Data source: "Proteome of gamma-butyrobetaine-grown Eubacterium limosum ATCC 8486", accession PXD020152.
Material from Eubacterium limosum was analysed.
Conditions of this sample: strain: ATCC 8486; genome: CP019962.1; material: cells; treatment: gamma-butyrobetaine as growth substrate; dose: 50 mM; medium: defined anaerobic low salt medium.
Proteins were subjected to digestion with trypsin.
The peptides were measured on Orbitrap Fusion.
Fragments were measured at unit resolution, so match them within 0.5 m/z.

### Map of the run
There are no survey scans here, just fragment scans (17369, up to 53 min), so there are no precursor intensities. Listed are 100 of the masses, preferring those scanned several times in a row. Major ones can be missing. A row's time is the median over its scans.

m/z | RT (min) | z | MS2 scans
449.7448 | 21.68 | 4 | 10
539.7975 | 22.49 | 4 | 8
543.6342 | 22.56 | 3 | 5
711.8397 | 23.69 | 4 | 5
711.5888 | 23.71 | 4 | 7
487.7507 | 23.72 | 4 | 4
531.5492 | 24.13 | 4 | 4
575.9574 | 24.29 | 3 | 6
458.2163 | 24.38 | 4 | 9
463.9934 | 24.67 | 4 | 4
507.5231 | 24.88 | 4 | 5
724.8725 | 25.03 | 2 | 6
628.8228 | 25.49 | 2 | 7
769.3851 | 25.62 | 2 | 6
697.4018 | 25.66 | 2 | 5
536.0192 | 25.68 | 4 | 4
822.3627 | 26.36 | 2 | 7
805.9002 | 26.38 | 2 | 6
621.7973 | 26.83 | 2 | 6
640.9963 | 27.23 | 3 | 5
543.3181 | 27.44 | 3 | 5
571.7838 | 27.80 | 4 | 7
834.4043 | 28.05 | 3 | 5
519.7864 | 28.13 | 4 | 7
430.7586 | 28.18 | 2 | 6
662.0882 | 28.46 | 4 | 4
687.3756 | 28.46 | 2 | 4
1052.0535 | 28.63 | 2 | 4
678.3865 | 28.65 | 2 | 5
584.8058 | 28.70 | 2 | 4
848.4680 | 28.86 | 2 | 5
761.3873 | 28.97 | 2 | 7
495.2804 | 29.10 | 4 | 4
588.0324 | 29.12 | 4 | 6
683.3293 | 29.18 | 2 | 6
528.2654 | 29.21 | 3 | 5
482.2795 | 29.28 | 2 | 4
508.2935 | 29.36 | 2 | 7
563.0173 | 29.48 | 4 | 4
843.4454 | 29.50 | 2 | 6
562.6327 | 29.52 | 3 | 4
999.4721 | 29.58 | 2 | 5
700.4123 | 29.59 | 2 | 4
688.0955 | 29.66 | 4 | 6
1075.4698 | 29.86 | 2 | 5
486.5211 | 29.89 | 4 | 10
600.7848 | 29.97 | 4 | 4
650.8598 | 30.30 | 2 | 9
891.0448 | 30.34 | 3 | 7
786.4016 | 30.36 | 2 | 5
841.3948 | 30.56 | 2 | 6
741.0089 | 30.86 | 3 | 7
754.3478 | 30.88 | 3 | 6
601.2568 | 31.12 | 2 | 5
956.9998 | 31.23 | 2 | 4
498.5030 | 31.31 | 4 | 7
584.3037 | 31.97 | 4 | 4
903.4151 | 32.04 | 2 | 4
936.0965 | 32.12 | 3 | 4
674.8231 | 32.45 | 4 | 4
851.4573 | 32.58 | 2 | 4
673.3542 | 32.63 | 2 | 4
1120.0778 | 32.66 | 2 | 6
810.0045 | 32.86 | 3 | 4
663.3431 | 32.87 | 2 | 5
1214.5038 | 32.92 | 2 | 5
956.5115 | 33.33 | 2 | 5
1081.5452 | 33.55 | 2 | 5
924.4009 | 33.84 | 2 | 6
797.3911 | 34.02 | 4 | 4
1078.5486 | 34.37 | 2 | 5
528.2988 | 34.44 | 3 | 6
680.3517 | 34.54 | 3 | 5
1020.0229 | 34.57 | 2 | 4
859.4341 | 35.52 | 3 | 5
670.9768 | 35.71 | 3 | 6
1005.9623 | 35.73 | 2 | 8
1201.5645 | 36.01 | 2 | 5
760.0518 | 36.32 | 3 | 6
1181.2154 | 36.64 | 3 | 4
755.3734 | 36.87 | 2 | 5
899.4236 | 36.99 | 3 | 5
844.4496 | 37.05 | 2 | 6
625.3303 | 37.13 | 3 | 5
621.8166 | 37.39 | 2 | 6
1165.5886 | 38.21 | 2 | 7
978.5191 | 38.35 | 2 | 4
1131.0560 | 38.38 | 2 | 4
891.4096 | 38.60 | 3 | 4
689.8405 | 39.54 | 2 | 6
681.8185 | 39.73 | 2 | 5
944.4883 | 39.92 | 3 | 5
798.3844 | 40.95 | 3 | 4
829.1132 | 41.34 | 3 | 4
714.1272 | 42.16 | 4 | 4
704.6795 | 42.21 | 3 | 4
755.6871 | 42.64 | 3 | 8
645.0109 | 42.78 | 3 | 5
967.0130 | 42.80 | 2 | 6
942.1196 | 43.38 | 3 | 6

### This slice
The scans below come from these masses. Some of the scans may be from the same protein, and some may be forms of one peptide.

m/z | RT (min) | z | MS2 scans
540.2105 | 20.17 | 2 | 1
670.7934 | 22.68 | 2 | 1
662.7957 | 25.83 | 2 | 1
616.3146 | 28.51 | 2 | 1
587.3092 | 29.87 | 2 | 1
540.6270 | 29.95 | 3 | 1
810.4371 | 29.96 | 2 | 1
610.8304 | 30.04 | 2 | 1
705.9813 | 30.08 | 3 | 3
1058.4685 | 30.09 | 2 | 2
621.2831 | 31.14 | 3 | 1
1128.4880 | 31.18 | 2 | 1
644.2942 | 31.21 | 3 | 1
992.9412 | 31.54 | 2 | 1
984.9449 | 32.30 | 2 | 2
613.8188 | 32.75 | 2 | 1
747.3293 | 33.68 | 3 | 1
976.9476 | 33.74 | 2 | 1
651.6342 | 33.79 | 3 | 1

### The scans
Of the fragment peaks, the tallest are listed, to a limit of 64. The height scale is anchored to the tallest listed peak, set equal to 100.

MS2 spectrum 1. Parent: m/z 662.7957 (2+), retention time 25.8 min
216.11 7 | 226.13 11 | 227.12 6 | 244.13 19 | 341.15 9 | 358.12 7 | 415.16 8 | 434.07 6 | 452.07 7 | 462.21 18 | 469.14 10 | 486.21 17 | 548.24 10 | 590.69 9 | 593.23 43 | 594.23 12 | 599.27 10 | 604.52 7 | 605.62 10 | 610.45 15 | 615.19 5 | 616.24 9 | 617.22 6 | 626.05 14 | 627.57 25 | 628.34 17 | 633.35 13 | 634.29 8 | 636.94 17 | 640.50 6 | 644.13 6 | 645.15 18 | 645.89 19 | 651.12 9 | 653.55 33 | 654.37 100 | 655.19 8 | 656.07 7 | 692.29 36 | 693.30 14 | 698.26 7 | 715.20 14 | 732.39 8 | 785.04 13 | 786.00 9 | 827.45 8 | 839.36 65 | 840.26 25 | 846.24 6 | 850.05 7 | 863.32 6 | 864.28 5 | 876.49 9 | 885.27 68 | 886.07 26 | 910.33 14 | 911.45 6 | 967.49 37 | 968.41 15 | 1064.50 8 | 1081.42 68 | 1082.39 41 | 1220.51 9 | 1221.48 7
Ranked matches: {"NENGAFVMDEAK": "confident, 99%"}
Fragment assignments:
a2 216.11
b2-H2O 226.13
b2 244.13
b3-NH3 341.15
b3 358.12
b4 415.16
y4 462.21
b5-NH3 469.14
b5 486.21
y5 593.23
y5 isotope 594.23
b6-H2O 615.19
b6-NH3 616.24
b6 633.35
precursor-H2O^2+ 653.55
y6 692.29
y6 isotope 693.30
b7-NH3 715.20
b7 732.39
y7 839.36
y7 isotope 840.26
b8-NH3 846.24
b8 863.32
y8 910.33
y8 isotope 911.45
y9 967.49
y9 isotope 968.41
y10-NH3 1064.50
y10 1081.42
y10 isotope 1082.39

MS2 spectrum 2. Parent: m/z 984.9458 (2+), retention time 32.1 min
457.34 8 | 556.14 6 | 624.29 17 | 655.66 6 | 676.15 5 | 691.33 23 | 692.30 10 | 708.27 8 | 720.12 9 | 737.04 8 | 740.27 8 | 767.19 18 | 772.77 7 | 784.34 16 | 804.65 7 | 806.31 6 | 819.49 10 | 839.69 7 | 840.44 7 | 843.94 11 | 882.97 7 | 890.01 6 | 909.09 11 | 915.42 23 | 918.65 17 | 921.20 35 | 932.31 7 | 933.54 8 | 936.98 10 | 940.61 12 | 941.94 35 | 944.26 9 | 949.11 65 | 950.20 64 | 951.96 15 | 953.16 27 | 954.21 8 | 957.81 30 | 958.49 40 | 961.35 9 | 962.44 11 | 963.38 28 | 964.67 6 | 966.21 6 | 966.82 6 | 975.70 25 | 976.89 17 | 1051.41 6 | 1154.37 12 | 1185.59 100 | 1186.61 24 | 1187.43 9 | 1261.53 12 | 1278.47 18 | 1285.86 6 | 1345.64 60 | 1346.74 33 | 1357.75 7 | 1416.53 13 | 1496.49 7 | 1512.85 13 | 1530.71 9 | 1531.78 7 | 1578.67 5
Ranked matches: {"MC[+57.0215]M[+15.9949]NAC[+57.0215]PLGNISFNPVK": "likely, 65%", "M[+15.9949]C[+57.0215]MNAC[+57.0215]PLGNISFNPVK": "unlikely, 30%"}
The peaks do not settle the modification site.
Fragment assignments, taking the likeliest candidate:
y4 457.34
b5 624.29
y6 691.33
y6 isotope 692.30
b6-NH3 767.19
b6 784.34
y7 804.65
y15^2+ 839.69
y8 918.65
y9-NH3 958.49
y9 975.70
y9 isotope 976.89
b9 1051.41
y11 1185.59
y11 isotope 1186.61
b11-NH3 1261.53
b11 1278.47
y12 1345.64
y12 isotope 1346.74
y13 1416.53
y14-H2O or b13 1512.85
y14 1530.71
y14 isotope 1531.78

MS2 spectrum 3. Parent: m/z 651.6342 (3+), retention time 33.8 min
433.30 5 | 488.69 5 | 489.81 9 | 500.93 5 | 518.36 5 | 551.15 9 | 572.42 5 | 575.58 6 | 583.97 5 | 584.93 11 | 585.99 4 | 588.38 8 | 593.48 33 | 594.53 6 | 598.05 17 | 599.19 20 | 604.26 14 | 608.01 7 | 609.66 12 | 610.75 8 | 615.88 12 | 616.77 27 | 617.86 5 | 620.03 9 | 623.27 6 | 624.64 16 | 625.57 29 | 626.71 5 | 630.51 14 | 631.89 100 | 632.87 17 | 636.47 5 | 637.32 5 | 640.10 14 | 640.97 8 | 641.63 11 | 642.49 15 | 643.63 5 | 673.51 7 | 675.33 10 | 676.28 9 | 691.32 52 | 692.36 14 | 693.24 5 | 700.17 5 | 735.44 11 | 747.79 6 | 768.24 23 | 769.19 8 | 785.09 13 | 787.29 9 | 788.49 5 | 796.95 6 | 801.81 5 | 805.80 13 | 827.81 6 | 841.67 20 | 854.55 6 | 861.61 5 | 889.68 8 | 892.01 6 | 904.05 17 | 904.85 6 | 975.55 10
Ranked matches: {"MC[+57.0215]MNAC[+57.0215]PLGNISFNPVK": "probable, 90%"}
Fragment assignments:
b8^2+ 489.81
y11^2+ 593.48
y5 604.26
b11^2+ 631.89
b12^2+ 675.33
y6 691.32
y6 isotope 692.36
b6 768.24
b6 isotope 769.19
b14^2+ 805.80
b16^2+ 904.05
y9 975.55

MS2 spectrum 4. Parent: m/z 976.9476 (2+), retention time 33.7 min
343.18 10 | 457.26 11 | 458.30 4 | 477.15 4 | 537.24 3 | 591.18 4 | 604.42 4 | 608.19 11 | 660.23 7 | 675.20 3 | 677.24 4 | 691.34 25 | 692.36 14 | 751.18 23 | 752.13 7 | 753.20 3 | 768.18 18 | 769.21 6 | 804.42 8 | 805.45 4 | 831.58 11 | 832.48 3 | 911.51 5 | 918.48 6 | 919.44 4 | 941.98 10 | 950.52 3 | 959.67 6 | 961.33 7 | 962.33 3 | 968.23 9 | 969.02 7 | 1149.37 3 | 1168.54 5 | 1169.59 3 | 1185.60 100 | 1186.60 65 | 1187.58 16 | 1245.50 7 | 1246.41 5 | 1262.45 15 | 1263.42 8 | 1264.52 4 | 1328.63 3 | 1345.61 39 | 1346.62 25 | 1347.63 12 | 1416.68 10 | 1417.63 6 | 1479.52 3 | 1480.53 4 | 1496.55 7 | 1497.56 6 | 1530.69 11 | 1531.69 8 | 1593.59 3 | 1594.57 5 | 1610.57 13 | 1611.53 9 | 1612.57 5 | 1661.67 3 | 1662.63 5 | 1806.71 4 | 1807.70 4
Same neutral mass as scan 3, at another charge and at about the same time. Recurring here: that scan's b6, y5 and y6.
Ranked matches: {"MC[+57.0215]MNAC[+57.0215]PLGNISFNPVK": "confident, 99%"}
Fragment assignments:
y3 343.18
y4 457.26
y4 isotope 458.30
b4 537.24
b5-NH3 591.18
y5 604.42
b5 608.19
y6 691.34
y6 isotope 692.36
b6-NH3 751.18
b6-NH3 isotope 752.13
b6 768.18
b6 isotope 769.21
y7 804.42
y7 isotope 805.45
y15^2+ 831.58
y16^2+ 911.51
y8 918.48
y8 isotope 919.44
b8-NH3 961.33
b8-NH3 isotope 962.33
precursor-H2O^2+ 968.23
b10 1149.37
y11-NH3 1168.54
y11-NH3 isotope 1169.59
y11 1185.60
y11 isotope 1186.60
b11-NH3 1245.50
b11-NH3 isotope 1246.41
b11 1262.45
b11 isotope 1263.42
y12-NH3 1328.63
y12 1345.61
y12 isotope 1346.62
y13 1416.68
y13 isotope 1417.63
b13-NH3 1479.52
b13 1496.55
b13 isotope 1497.56
y14 1530.69
y14 isotope 1531.69
b14-NH3 1593.59
b14 1610.57
b14 isotope 1611.53
y15 1661.67
b16 1806.71
b16 isotope 1807.70

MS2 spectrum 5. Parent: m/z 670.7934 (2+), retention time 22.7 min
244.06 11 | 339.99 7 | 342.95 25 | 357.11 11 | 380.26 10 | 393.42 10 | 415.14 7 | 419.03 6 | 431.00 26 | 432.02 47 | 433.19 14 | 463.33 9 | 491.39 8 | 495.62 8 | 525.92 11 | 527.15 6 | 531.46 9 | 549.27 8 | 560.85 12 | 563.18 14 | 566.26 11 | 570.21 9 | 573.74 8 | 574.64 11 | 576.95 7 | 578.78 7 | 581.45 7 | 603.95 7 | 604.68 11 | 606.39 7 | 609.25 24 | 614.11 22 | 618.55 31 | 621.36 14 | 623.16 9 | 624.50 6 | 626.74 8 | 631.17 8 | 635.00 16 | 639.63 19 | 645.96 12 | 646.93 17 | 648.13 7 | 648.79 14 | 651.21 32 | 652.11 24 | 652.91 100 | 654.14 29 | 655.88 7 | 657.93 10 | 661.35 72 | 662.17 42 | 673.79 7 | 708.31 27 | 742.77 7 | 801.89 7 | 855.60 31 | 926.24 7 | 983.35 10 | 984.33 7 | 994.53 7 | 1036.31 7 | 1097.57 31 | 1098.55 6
Compared with scan 1, this peptide measures about 16.00 Da heavier. Recurring here: that scan's b2 and b4. Shifted by that mass: that scan's y5 to 609.25, y6 to 708.31, y7 to 855.60, y9 to 983.35, y10 to 1097.57.
Ranked matches: {"NENGAFVM[+15.9949]DEAK": "confident, 99%"}
Fragment assignments:
b2 244.06
b3-H2O 339.99
b4 415.14
y10^2+ 549.27
y5 609.25
y11^2+ 614.11
precursor-H2O^2+ 661.35
y6 708.31
y7 855.60
y9 983.35
y9 isotope 984.33
b9 994.53
y10 1097.57
y10 isotope 1098.55

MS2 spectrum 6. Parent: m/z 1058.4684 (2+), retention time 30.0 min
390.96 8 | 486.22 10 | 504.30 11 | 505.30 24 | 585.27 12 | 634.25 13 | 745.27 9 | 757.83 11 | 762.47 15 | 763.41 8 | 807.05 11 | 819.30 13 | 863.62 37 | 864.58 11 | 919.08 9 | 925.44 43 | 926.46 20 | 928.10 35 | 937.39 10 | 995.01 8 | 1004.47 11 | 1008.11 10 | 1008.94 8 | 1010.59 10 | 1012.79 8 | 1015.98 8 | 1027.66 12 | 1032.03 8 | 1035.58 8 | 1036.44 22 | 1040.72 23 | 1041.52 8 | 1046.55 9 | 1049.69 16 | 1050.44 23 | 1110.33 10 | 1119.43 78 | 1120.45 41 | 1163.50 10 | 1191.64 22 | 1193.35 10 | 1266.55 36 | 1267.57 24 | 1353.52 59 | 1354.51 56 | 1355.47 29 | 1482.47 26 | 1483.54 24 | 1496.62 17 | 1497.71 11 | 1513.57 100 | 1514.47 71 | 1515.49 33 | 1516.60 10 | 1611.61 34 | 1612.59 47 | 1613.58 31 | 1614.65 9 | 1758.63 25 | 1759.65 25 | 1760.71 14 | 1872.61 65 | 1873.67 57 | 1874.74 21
Ranked matches: {"TC[+57.0215]ELVC[+57.0215]SFGHYQEFNPK": "confident, 99%"}
Fragment assignments:
b3 390.96
b4-H2O 486.22
y4 505.30
b5-H2O 585.27
y5 634.25
b6-H2O or y6-NH3 745.27
y6 762.47
y6 isotope 763.41
y13^2+ 807.05
y14^2+ 863.62
y7 925.44
y7 isotope 926.46
y15^2+ 928.10
y16^2+ 1008.11
b9-H2O 1036.44
precursor-H2O^2+ 1049.69
y9 1119.43
y9 isotope 1120.45
y10 1266.55
y10 isotope 1267.57
y11 1353.52
b12 1482.47
b12 isotope 1483.54
y12-NH3 1496.62
y12-NH3 isotope 1497.71
y12 1513.57
y12 isotope 1514.47
b13 1611.61
y13 1612.59
y13 isotope 1613.58
b14 1758.63
b14 isotope 1759.65
b15 1872.61
b15 isotope 1873.67

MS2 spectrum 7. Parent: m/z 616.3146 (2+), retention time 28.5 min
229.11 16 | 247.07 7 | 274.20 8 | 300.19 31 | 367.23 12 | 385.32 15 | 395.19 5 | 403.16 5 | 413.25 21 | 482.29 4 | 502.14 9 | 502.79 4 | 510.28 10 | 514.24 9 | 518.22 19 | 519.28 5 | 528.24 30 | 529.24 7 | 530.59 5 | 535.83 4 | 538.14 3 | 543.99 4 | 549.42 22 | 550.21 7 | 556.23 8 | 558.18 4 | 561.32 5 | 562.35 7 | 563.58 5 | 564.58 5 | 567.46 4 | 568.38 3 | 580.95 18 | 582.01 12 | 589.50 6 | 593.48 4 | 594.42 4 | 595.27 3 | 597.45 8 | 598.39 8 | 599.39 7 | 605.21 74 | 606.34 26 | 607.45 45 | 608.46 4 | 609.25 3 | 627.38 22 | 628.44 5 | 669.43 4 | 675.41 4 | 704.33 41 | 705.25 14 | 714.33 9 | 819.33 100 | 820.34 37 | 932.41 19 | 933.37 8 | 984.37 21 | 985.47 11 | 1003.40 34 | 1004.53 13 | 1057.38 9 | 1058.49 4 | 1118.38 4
Ranked matches: {"LDALDVSDEVR": "confident, 99%"}
Fragment assignments:
b2 229.11
y2 274.20
b3 300.19
a4 or y3-H2O 385.32
b4-H2O 395.19
y3 403.16
b4 413.25
y9^2+ 502.14
b5-H2O 510.28
y4 518.22
y4 isotope 519.28
b5 528.24
b5 isotope 529.24
y5 605.21
y5 isotope 606.34
precursor-H2O^2+ 607.45
b6 627.38
b6 isotope 628.44
y6 704.33
y6 isotope 705.25
b7 714.33
y7 819.33
y7 isotope 820.34
y8 932.41
y8 isotope 933.37
y9 1003.40
y9 isotope 1004.53
b10 1057.38
b10 isotope 1058.49

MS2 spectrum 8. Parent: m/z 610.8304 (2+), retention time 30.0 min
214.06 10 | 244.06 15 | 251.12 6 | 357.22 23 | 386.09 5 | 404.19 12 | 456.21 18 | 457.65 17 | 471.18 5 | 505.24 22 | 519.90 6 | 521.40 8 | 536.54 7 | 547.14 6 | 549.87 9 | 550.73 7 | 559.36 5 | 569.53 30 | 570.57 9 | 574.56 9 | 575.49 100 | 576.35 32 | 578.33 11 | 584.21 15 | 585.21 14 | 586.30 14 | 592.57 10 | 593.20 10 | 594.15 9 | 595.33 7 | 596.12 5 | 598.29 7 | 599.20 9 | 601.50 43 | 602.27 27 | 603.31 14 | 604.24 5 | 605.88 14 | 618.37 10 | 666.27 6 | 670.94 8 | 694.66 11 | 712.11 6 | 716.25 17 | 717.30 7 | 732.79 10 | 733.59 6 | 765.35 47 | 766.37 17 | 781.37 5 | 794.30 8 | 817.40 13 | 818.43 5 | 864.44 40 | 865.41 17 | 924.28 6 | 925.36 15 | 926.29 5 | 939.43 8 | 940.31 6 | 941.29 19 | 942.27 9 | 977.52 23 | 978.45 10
Ranked matches: {"DQIVFLTEQK": "confident, 99%"}
Fragment assignments:
b2 244.06
b3 357.22
y3-H2O 386.09
y3 404.19
b4 456.21
y4 505.24
b5-NH3 586.30
precursor-H2O^2+ 601.50
y5 618.37
b6 716.25
b6 isotope 717.30
y6 765.35
y6 isotope 766.37
b7 817.40
b7 isotope 818.43
y7 864.44
y7 isotope 865.41
y8 977.52
y8 isotope 978.45

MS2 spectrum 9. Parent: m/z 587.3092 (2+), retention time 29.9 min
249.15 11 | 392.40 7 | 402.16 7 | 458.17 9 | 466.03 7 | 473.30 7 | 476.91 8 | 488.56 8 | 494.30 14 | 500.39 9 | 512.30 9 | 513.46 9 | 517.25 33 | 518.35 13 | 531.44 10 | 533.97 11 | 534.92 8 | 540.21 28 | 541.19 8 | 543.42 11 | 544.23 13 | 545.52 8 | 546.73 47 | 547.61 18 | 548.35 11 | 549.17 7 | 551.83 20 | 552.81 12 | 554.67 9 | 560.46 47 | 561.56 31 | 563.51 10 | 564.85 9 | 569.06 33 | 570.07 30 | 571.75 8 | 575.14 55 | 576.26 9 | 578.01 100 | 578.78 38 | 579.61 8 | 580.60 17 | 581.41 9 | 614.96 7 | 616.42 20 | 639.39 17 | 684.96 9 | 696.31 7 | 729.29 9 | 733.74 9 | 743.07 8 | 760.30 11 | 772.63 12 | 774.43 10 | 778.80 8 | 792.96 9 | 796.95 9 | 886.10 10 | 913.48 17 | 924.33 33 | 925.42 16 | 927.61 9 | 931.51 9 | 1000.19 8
Ranked matches: {"ELSDLVDINR": "confident, 98%"}
Fragment assignments:
y3 402.16
y4 517.25
y4 isotope 518.35
precursor-H2O^2+ 578.01
y5 616.42
b6-H2O 639.39
y6 729.29
b7 772.63
y8-H2O 913.48
y8 931.51

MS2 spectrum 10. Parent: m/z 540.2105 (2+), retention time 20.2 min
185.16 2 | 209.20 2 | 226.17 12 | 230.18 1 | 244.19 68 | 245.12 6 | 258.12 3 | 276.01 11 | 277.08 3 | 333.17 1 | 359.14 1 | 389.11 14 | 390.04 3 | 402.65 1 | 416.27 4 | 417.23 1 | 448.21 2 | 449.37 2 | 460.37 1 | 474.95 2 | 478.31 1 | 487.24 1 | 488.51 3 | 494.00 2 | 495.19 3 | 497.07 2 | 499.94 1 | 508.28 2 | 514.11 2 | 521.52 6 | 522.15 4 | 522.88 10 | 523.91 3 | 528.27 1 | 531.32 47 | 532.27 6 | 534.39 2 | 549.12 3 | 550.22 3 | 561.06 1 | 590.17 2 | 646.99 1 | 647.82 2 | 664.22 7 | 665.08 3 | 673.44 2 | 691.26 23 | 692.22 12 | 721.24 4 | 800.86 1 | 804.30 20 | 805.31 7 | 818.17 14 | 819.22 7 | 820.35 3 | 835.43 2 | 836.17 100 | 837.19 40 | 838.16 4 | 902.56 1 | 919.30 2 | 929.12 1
Ranked matches: {"C[+57.0215]DLC[+57.0215]DGDPK": "confident, 99%"}
Fragment assignments:
y2-H2O 226.17
y2 244.19
b2-H2O 258.12
b2 276.01
b3 389.11
b3 isotope 390.04
y4 416.27
y4 isotope 417.23
b4 549.12
b5 664.22
b5 isotope 665.08
y6 691.26
y6 isotope 692.22
b6 721.24
y7 804.30
y7 isotope 805.31
b7-H2O 818.17
b7-H2O isotope 819.22
b7 836.17
b7 isotope 837.19

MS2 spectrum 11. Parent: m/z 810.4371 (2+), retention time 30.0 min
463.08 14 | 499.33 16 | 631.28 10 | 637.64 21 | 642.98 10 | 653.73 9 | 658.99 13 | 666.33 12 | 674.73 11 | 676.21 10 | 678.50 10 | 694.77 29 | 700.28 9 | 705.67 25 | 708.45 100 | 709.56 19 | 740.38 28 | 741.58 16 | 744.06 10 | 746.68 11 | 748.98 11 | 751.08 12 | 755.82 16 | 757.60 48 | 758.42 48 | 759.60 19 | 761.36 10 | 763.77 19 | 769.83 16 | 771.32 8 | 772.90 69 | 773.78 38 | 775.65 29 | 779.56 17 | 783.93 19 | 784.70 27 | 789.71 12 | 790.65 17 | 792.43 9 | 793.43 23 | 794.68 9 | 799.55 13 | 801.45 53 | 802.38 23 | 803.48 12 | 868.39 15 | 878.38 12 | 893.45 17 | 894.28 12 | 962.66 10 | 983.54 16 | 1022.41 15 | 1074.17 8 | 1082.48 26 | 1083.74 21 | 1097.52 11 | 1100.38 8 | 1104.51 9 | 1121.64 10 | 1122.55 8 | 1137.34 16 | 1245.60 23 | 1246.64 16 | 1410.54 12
Ranked matches: {"KAIADQLKDVYGLEG": "confident, 99%"}
Fragment assignments:
b5 499.33
b13^2+ 708.45
b7 740.38
b7 isotope 741.58
b14^2+ 772.90
precursor-H2O^2+ 801.45
b8 868.39
b9 983.54
b10 1082.48
y10-NH3 1104.51
y10 1121.64
y10 isotope 1122.55
b11 1245.60
b11 isotope 1246.64

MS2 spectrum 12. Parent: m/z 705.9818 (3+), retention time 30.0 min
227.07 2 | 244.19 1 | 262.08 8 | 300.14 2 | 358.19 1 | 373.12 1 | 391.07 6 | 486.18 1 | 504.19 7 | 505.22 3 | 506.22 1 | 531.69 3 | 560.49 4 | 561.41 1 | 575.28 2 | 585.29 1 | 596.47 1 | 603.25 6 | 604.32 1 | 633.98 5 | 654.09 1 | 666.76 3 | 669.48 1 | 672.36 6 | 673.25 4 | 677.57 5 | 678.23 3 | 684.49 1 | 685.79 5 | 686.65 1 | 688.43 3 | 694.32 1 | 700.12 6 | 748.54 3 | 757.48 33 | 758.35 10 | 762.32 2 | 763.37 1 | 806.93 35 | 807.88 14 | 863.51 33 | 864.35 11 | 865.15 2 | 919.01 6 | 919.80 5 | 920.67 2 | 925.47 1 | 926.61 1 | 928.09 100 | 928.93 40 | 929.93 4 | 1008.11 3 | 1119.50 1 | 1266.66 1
Same neutral mass as scan 6, in a different charge state and at about the same time. Shared peaks include scan 6's b3, y9, y13^2+, y14^2+, y15^2+ and y16^2+.
Ranked matches: {"TC[+57.0215]ELVC[+57.0215]SFGHYQEFNPK": "confident, 99%"}
Fragment assignments:
b2 262.08
b3 391.07
b4 504.19
y8^2+ 531.69
y9^2+ 560.49
b5 603.25
b5 isotope 604.32
y10^2+ 633.98
y16^3+ 672.36
b11^2+ 678.23
precursor-H2O^3+ 700.12
y12-H2O^2+ 748.54
y12^2+ 757.48
y13^2+ 806.93
y14^2+ 863.51
y15-H2O^2+ 919.01
y15^2+ 928.09
y16^2+ 1008.11
y9 1119.50

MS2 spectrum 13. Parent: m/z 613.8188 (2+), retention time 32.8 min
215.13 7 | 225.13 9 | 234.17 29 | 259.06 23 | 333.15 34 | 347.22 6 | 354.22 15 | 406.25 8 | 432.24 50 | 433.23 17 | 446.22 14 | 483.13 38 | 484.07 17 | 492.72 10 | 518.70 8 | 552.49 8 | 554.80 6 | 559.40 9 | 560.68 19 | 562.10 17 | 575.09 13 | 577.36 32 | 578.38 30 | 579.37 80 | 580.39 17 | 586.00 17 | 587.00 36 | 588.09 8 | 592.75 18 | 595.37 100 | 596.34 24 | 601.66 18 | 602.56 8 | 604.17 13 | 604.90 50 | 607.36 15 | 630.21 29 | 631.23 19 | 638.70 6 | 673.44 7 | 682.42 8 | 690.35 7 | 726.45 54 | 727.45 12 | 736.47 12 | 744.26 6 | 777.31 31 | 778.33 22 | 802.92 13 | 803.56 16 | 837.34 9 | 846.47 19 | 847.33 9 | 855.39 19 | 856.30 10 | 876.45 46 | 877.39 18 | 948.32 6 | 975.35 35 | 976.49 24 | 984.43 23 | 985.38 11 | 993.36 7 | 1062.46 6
Ranked matches: {"ELEEFFVVSK": "confident, 99%"}
Fragment assignments:
a2 215.13
b2-H2O 225.13
y2 234.17
y3 333.15
b3-H2O 354.22
y4 432.24
y4 isotope 433.23
b4-H2O 483.13
b4-H2O isotope 484.07
y8^2+ 492.72
y5 579.37
y5 isotope 580.39
precursor-H2O^2+ 604.90
b5-H2O 630.21
y6 726.45
y6 isotope 727.45
b6-H2O 777.31
y7 855.39
y7 isotope 856.30
b7-H2O 876.45
b7-H2O isotope 877.39
b8-H2O 975.35
b8-H2O isotope 976.49
y8 984.43
y8 isotope 985.38
b8 993.36
b9-H2O 1062.46

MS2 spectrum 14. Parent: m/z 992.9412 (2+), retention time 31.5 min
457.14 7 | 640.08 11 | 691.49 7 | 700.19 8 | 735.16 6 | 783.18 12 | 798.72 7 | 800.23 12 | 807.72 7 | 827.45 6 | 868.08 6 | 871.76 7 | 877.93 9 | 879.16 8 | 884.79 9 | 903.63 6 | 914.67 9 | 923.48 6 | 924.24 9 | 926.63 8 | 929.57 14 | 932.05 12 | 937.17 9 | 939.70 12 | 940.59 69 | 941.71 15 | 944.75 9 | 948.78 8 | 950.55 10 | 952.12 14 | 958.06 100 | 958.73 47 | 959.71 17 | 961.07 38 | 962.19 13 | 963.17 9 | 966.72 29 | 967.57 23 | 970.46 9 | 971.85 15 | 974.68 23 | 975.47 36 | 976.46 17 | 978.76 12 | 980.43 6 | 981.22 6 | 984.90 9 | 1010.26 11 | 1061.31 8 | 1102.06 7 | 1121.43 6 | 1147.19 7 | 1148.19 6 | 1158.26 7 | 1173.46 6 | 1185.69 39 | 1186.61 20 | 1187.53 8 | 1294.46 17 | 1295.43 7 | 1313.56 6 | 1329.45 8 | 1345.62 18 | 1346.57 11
Compared with scan 4, this peptide measures about 31.99 Da heavier. The peaks in common include scan 4's y4, y11 and y12. Shifted by that mass: that scan's b5 to 640.08, b6 to 800.23, b11 to 1294.46.
Ranked matches: {"M[+15.9949]C[+57.0215]M[+15.9949]NAC[+57.0215]PLGNISFNPVK": "probable, 90%"}
Fragment assignments:
y4 457.14
b5 640.08
b6-NH3 783.18
b6 800.23
y9 975.47
y9 isotope 976.46
b8 1010.26
y11 1185.69
y11 isotope 1186.61
b11 1294.46
b11 isotope 1295.43
y12 1345.62
y12 isotope 1346.57

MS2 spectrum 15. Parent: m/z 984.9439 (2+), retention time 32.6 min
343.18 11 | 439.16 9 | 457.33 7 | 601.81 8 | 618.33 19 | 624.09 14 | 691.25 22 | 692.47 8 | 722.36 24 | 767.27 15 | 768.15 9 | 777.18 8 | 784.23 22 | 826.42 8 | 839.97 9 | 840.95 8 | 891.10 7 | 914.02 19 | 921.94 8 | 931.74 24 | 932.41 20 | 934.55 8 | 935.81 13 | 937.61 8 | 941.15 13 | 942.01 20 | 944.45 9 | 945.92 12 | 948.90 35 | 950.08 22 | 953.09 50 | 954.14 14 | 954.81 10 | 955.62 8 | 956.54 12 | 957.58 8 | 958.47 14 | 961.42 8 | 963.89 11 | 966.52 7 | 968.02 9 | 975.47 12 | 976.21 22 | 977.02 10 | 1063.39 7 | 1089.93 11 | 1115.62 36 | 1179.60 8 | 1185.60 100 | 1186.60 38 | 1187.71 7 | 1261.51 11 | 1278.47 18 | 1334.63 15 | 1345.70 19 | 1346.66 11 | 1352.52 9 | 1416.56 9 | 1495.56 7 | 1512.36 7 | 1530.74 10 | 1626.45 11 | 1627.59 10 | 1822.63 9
Against scan 14, this peptide measures about 15.99 Da lighter. Shared peaks include scan 14's y4, y9, y11 and y12. Moved by the same mass: scan 14's b5 to 624.09, b6 to 784.23, b11 to 1278.47.
Ranked matches: {"MC[+57.0215]M[+15.9949]NAC[+57.0215]PLGNISFNPVK": "possible, 55%", "M[+15.9949]C[+57.0215]MNAC[+57.0215]PLGNISFNPVK": "possible, 40%"}
The peaks do not settle the modification site.
Fragment assignments, taking the likeliest candidate:
y3 343.18
b3 439.16
y4 457.33
b5 624.09
y6 691.25
b6-NH3 767.27
b6-NH3 isotope 768.15
b6 784.23
y9-NH3 958.47
y9 975.47
y11 1185.60
y11 isotope 1186.60
b11-NH3 1261.51
b11 1278.47
y12 1345.70
y12 isotope 1346.66
y13 1416.56
b13-NH3 1495.56
y14 1530.74
b16 1822.63

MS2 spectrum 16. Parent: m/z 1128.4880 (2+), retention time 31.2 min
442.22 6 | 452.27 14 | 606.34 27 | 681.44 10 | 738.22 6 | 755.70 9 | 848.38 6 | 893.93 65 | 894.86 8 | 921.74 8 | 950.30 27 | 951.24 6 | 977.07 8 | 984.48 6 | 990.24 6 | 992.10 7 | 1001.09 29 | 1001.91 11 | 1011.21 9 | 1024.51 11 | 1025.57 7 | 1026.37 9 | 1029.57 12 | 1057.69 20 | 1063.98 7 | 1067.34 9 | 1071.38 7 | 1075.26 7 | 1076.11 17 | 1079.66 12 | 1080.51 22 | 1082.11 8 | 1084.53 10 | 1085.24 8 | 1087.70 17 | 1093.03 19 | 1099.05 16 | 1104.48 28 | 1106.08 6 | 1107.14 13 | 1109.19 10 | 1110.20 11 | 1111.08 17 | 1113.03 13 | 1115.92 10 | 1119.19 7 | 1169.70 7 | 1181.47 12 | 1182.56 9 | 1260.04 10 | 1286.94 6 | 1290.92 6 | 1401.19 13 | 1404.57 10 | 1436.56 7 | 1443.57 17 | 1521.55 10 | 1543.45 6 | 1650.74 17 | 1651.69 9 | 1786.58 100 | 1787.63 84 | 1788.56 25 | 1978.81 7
Ranked matches: {"AAITIPVM[+15.9949]C[+57.0215]MQC[+57.0215]EEPAC[+57.0215]MK": "probable, 95%"}
Fragment assignments:
a5 442.22
b5-H2O 452.27
y5 606.34
y14^2+ 893.93
y15^2+ 950.30
y16-H2O^2+ 992.10
y16^2+ 1001.09
y8 1024.51
y8 isotope 1025.57
y17^2+ 1057.69
y18^2+ 1093.03
b10 1104.48
y11 1443.57
b13 1521.55
b14 1650.74
b14 isotope 1651.69
y14 1786.58
y14 isotope 1787.63
b17 1978.81

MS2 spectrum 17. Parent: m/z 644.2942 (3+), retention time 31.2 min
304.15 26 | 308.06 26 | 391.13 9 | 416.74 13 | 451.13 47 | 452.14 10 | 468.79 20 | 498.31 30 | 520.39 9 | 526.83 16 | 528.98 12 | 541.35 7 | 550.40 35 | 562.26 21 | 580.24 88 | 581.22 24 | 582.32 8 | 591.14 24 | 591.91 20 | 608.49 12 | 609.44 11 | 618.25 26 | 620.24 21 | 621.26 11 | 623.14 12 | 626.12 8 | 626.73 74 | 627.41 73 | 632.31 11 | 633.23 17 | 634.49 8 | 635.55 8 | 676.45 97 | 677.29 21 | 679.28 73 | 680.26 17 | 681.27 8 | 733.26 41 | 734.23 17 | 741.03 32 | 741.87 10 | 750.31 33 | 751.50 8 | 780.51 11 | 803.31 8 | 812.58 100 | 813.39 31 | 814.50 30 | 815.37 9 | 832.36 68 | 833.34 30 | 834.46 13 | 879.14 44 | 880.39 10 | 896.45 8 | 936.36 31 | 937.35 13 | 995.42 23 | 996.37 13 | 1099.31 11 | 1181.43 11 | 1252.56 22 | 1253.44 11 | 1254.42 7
Ranked matches: {"FC[+57.0215]PSGAIVYGEAVEM[+15.9949]ER": "confident, 99%"}
Fragment assignments:
y2 304.15
b2 308.06
b8^2+ 416.74
y3 451.13
y3 isotope 452.14
y8^2+ 468.79
b9^2+ 498.31
b10^2+ 526.83
y9-H2O^2+ 541.35
y9^2+ 550.40
y4-H2O 562.26
y4 580.24
y4 isotope 581.22
b6 620.24
b12^2+ 626.73
b13^2+ 676.45
y5 679.28
y5 isotope 680.26
b7 733.26
b7 isotope 734.23
b14^2+ 741.03
y6 750.31
y6 isotope 751.50
y15-H2O^2+ 803.31
y15^2+ 812.58
b8 832.36
b8 isotope 833.34
b16^2+ 879.14
y8 936.36
y8 isotope 937.35
b9 995.42
b9 isotope 996.37
y9 1099.31
b11 or y10-NH3 1181.43
b12 1252.56
b12 isotope 1253.44

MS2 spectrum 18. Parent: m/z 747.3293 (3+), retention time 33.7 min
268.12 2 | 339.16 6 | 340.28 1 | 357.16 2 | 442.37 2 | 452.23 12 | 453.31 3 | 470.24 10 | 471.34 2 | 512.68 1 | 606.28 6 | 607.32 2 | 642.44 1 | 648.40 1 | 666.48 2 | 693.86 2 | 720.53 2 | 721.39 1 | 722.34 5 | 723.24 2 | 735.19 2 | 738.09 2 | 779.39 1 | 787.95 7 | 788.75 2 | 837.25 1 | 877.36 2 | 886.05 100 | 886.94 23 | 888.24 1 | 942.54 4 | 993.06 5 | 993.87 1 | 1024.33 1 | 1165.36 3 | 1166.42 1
Against scan 16, the neutral mass is about 16.00 Da lighter. Recurring here: scan 16's y5. Moved by the same mass, divided by the ion's charge: scan 16's y14^2+ to 886.05, y15^2+ to 942.54, y16^2+ to 993.06.
Ranked matches: {"AAITIPVMC[+57.0215]MQC[+57.0215]EEPAC[+57.0215]MK": "confident, 99%"}
Fragment assignments:
b4-H2O 339.16
b5-H2O 452.23
b5-H2O isotope 453.31
b5 470.24
b5 isotope 471.34
y5 606.28
y5 isotope 607.32
y11^2+ 722.34
y6 735.19
y12^2+ 787.95
y14^2+ 886.05
y15^2+ 942.54
y16^2+ 993.06

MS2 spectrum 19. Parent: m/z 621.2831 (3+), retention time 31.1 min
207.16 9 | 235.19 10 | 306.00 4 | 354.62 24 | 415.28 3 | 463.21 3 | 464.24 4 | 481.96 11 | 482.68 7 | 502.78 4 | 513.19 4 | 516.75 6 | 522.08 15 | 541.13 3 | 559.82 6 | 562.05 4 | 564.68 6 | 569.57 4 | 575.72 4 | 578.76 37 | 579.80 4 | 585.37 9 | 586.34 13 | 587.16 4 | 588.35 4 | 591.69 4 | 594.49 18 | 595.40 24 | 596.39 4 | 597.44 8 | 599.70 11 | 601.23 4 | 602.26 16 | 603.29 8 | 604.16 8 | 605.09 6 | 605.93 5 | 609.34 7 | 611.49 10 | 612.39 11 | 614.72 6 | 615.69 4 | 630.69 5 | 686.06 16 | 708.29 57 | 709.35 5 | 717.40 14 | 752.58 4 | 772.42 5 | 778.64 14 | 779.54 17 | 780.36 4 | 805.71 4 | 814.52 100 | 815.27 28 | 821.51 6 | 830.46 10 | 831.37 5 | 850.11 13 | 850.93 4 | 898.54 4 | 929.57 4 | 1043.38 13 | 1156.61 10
Ranked matches: {"YAAWGHSC[+57.0215]VIDPWGDK": "confident, 99%"}
Fragment assignments:
a2 207.16
b2 235.19
a4 464.24
b9^2+ 516.75
y5-NH3 585.37
y5 602.26
y5 isotope 603.29
y12^2+ 686.06
y6 717.40
b13^2+ 772.42
y14^2+ 814.52
y7 830.46
y7 isotope 831.37
y15^2+ 850.11
y8 929.57

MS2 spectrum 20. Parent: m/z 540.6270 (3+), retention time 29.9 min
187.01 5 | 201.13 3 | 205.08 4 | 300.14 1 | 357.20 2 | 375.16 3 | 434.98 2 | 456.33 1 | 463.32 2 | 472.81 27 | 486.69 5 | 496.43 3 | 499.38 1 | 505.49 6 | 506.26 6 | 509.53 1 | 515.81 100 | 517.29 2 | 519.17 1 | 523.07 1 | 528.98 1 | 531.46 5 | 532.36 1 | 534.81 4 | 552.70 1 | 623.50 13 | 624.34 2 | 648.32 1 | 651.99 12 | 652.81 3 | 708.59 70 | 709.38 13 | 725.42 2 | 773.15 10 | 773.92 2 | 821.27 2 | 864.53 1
Ranked matches: {"KAIADQLKDVYGLEG": "probable, 90%"}
Fragment assignments:
y2-H2O 187.01
y2 205.08
y4-H2O 357.20
y4 375.16
b13^3+ 472.81
b14^3+ 515.81
precursor-H2O^3+ 534.81
b11^2+ 623.50
b12^2+ 651.99
b13^2+ 708.59
b14^2+ 773.15

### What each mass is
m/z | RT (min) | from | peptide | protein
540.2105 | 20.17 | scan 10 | C[+57.0215]DLC[+57.0215]DGDPK | 4Fe-4S ferredoxin (A0AAC9QWD8)
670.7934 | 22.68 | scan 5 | NENGAFVM[+15.9949]DEAK | 4Fe-4S ferredoxin (A0AAC9QWD8)
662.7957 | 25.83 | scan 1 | NENGAFVMDEAK | 4Fe-4S ferredoxin (A0AAC9QWD8)
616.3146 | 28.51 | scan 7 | LDALDVSDEVR | lon
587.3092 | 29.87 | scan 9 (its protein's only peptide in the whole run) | ELSDLVDINR | TetR/AcrR family transcriptional regulator C-terminal domain-containing protein (A0ABT5UP70) (rests on one peptide)
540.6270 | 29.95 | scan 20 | KAIADQLKDVYGLEG | 4Fe-4S ferredoxin (A0AAC9QWD8)
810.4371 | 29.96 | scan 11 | KAIADQLKDVYGLEG | 4Fe-4S ferredoxin (A0AAC9QWD8)
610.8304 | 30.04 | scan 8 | DQIVFLTEQK | lon
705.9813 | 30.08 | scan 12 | TC[+57.0215]ELVC[+57.0215]SFGHYQEFNPK | 4Fe-4S ferredoxin (A0AAC9QWD8)
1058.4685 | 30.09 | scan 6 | TC[+57.0215]ELVC[+57.0215]SFGHYQEFNPK | 4Fe-4S ferredoxin (A0AAC9QWD8)
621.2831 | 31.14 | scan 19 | YAAWGHSC[+57.0215]VIDPWGDK | Carbon-nitrogen hydrolase family protein (A0ABT5UQQ3)
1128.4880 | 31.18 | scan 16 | AAITIPVM[+15.9949]C[+57.0215]MQC[+57.0215]EEPAC[+57.0215]MK | 4Fe-4S ferredoxin (A0AAC9QWD8)
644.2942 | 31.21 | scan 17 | FC[+57.0215]PSGAIVYGEAVEM[+15.9949]ER | 4Fe-4S ferredoxin (A0AAC9QWD8)
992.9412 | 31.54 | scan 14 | M[+15.9949]C[+57.0215]M[+15.9949]NAC[+57.0215]PLGNISFNPVK | 4Fe-4S ferredoxin (A0AAC9QWD8)
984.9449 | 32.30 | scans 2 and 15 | MC[+57.0215]M[+15.9949]NAC[+57.0215]PLGNISFNPVK (site uncertain) | 4Fe-4S ferredoxin (A0AAC9QWD8)
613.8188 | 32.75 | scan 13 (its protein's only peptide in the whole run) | ELEEFFVVSK | Transcriptional regulator (A0AAC9QU41) (rests on one peptide)
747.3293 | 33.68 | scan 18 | AAITIPVMC[+57.0215]MQC[+57.0215]EEPAC[+57.0215]MK | 4Fe-4S ferredoxin (A0AAC9QWD8)
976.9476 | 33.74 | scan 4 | MC[+57.0215]MNAC[+57.0215]PLGNISFNPVK | 4Fe-4S ferredoxin (A0AAC9QWD8)
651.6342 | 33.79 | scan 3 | MC[+57.0215]MNAC[+57.0215]PLGNISFNPVK | 4Fe-4S ferredoxin (A0AAC9QWD8)

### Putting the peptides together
- Scans 1, 2, 3, 4, 5, 6, 10, 11, 12, 14, 15, 16, 17, 18 and 20: 7 peptides of 4Fe-4S ferredoxin (B2M23_16020, A0AAC9QWD8). These scans cover residues 17-33, 45-63, 73-84, 90-106, 112-120, 124-140 and 142-156 of its 156 residues.
- Scans 7 and 8: 2 peptides of Lon protease (lon, A0AAC9QZ21). These scans cover residues 60-69 and 270-280 of its 787 residues.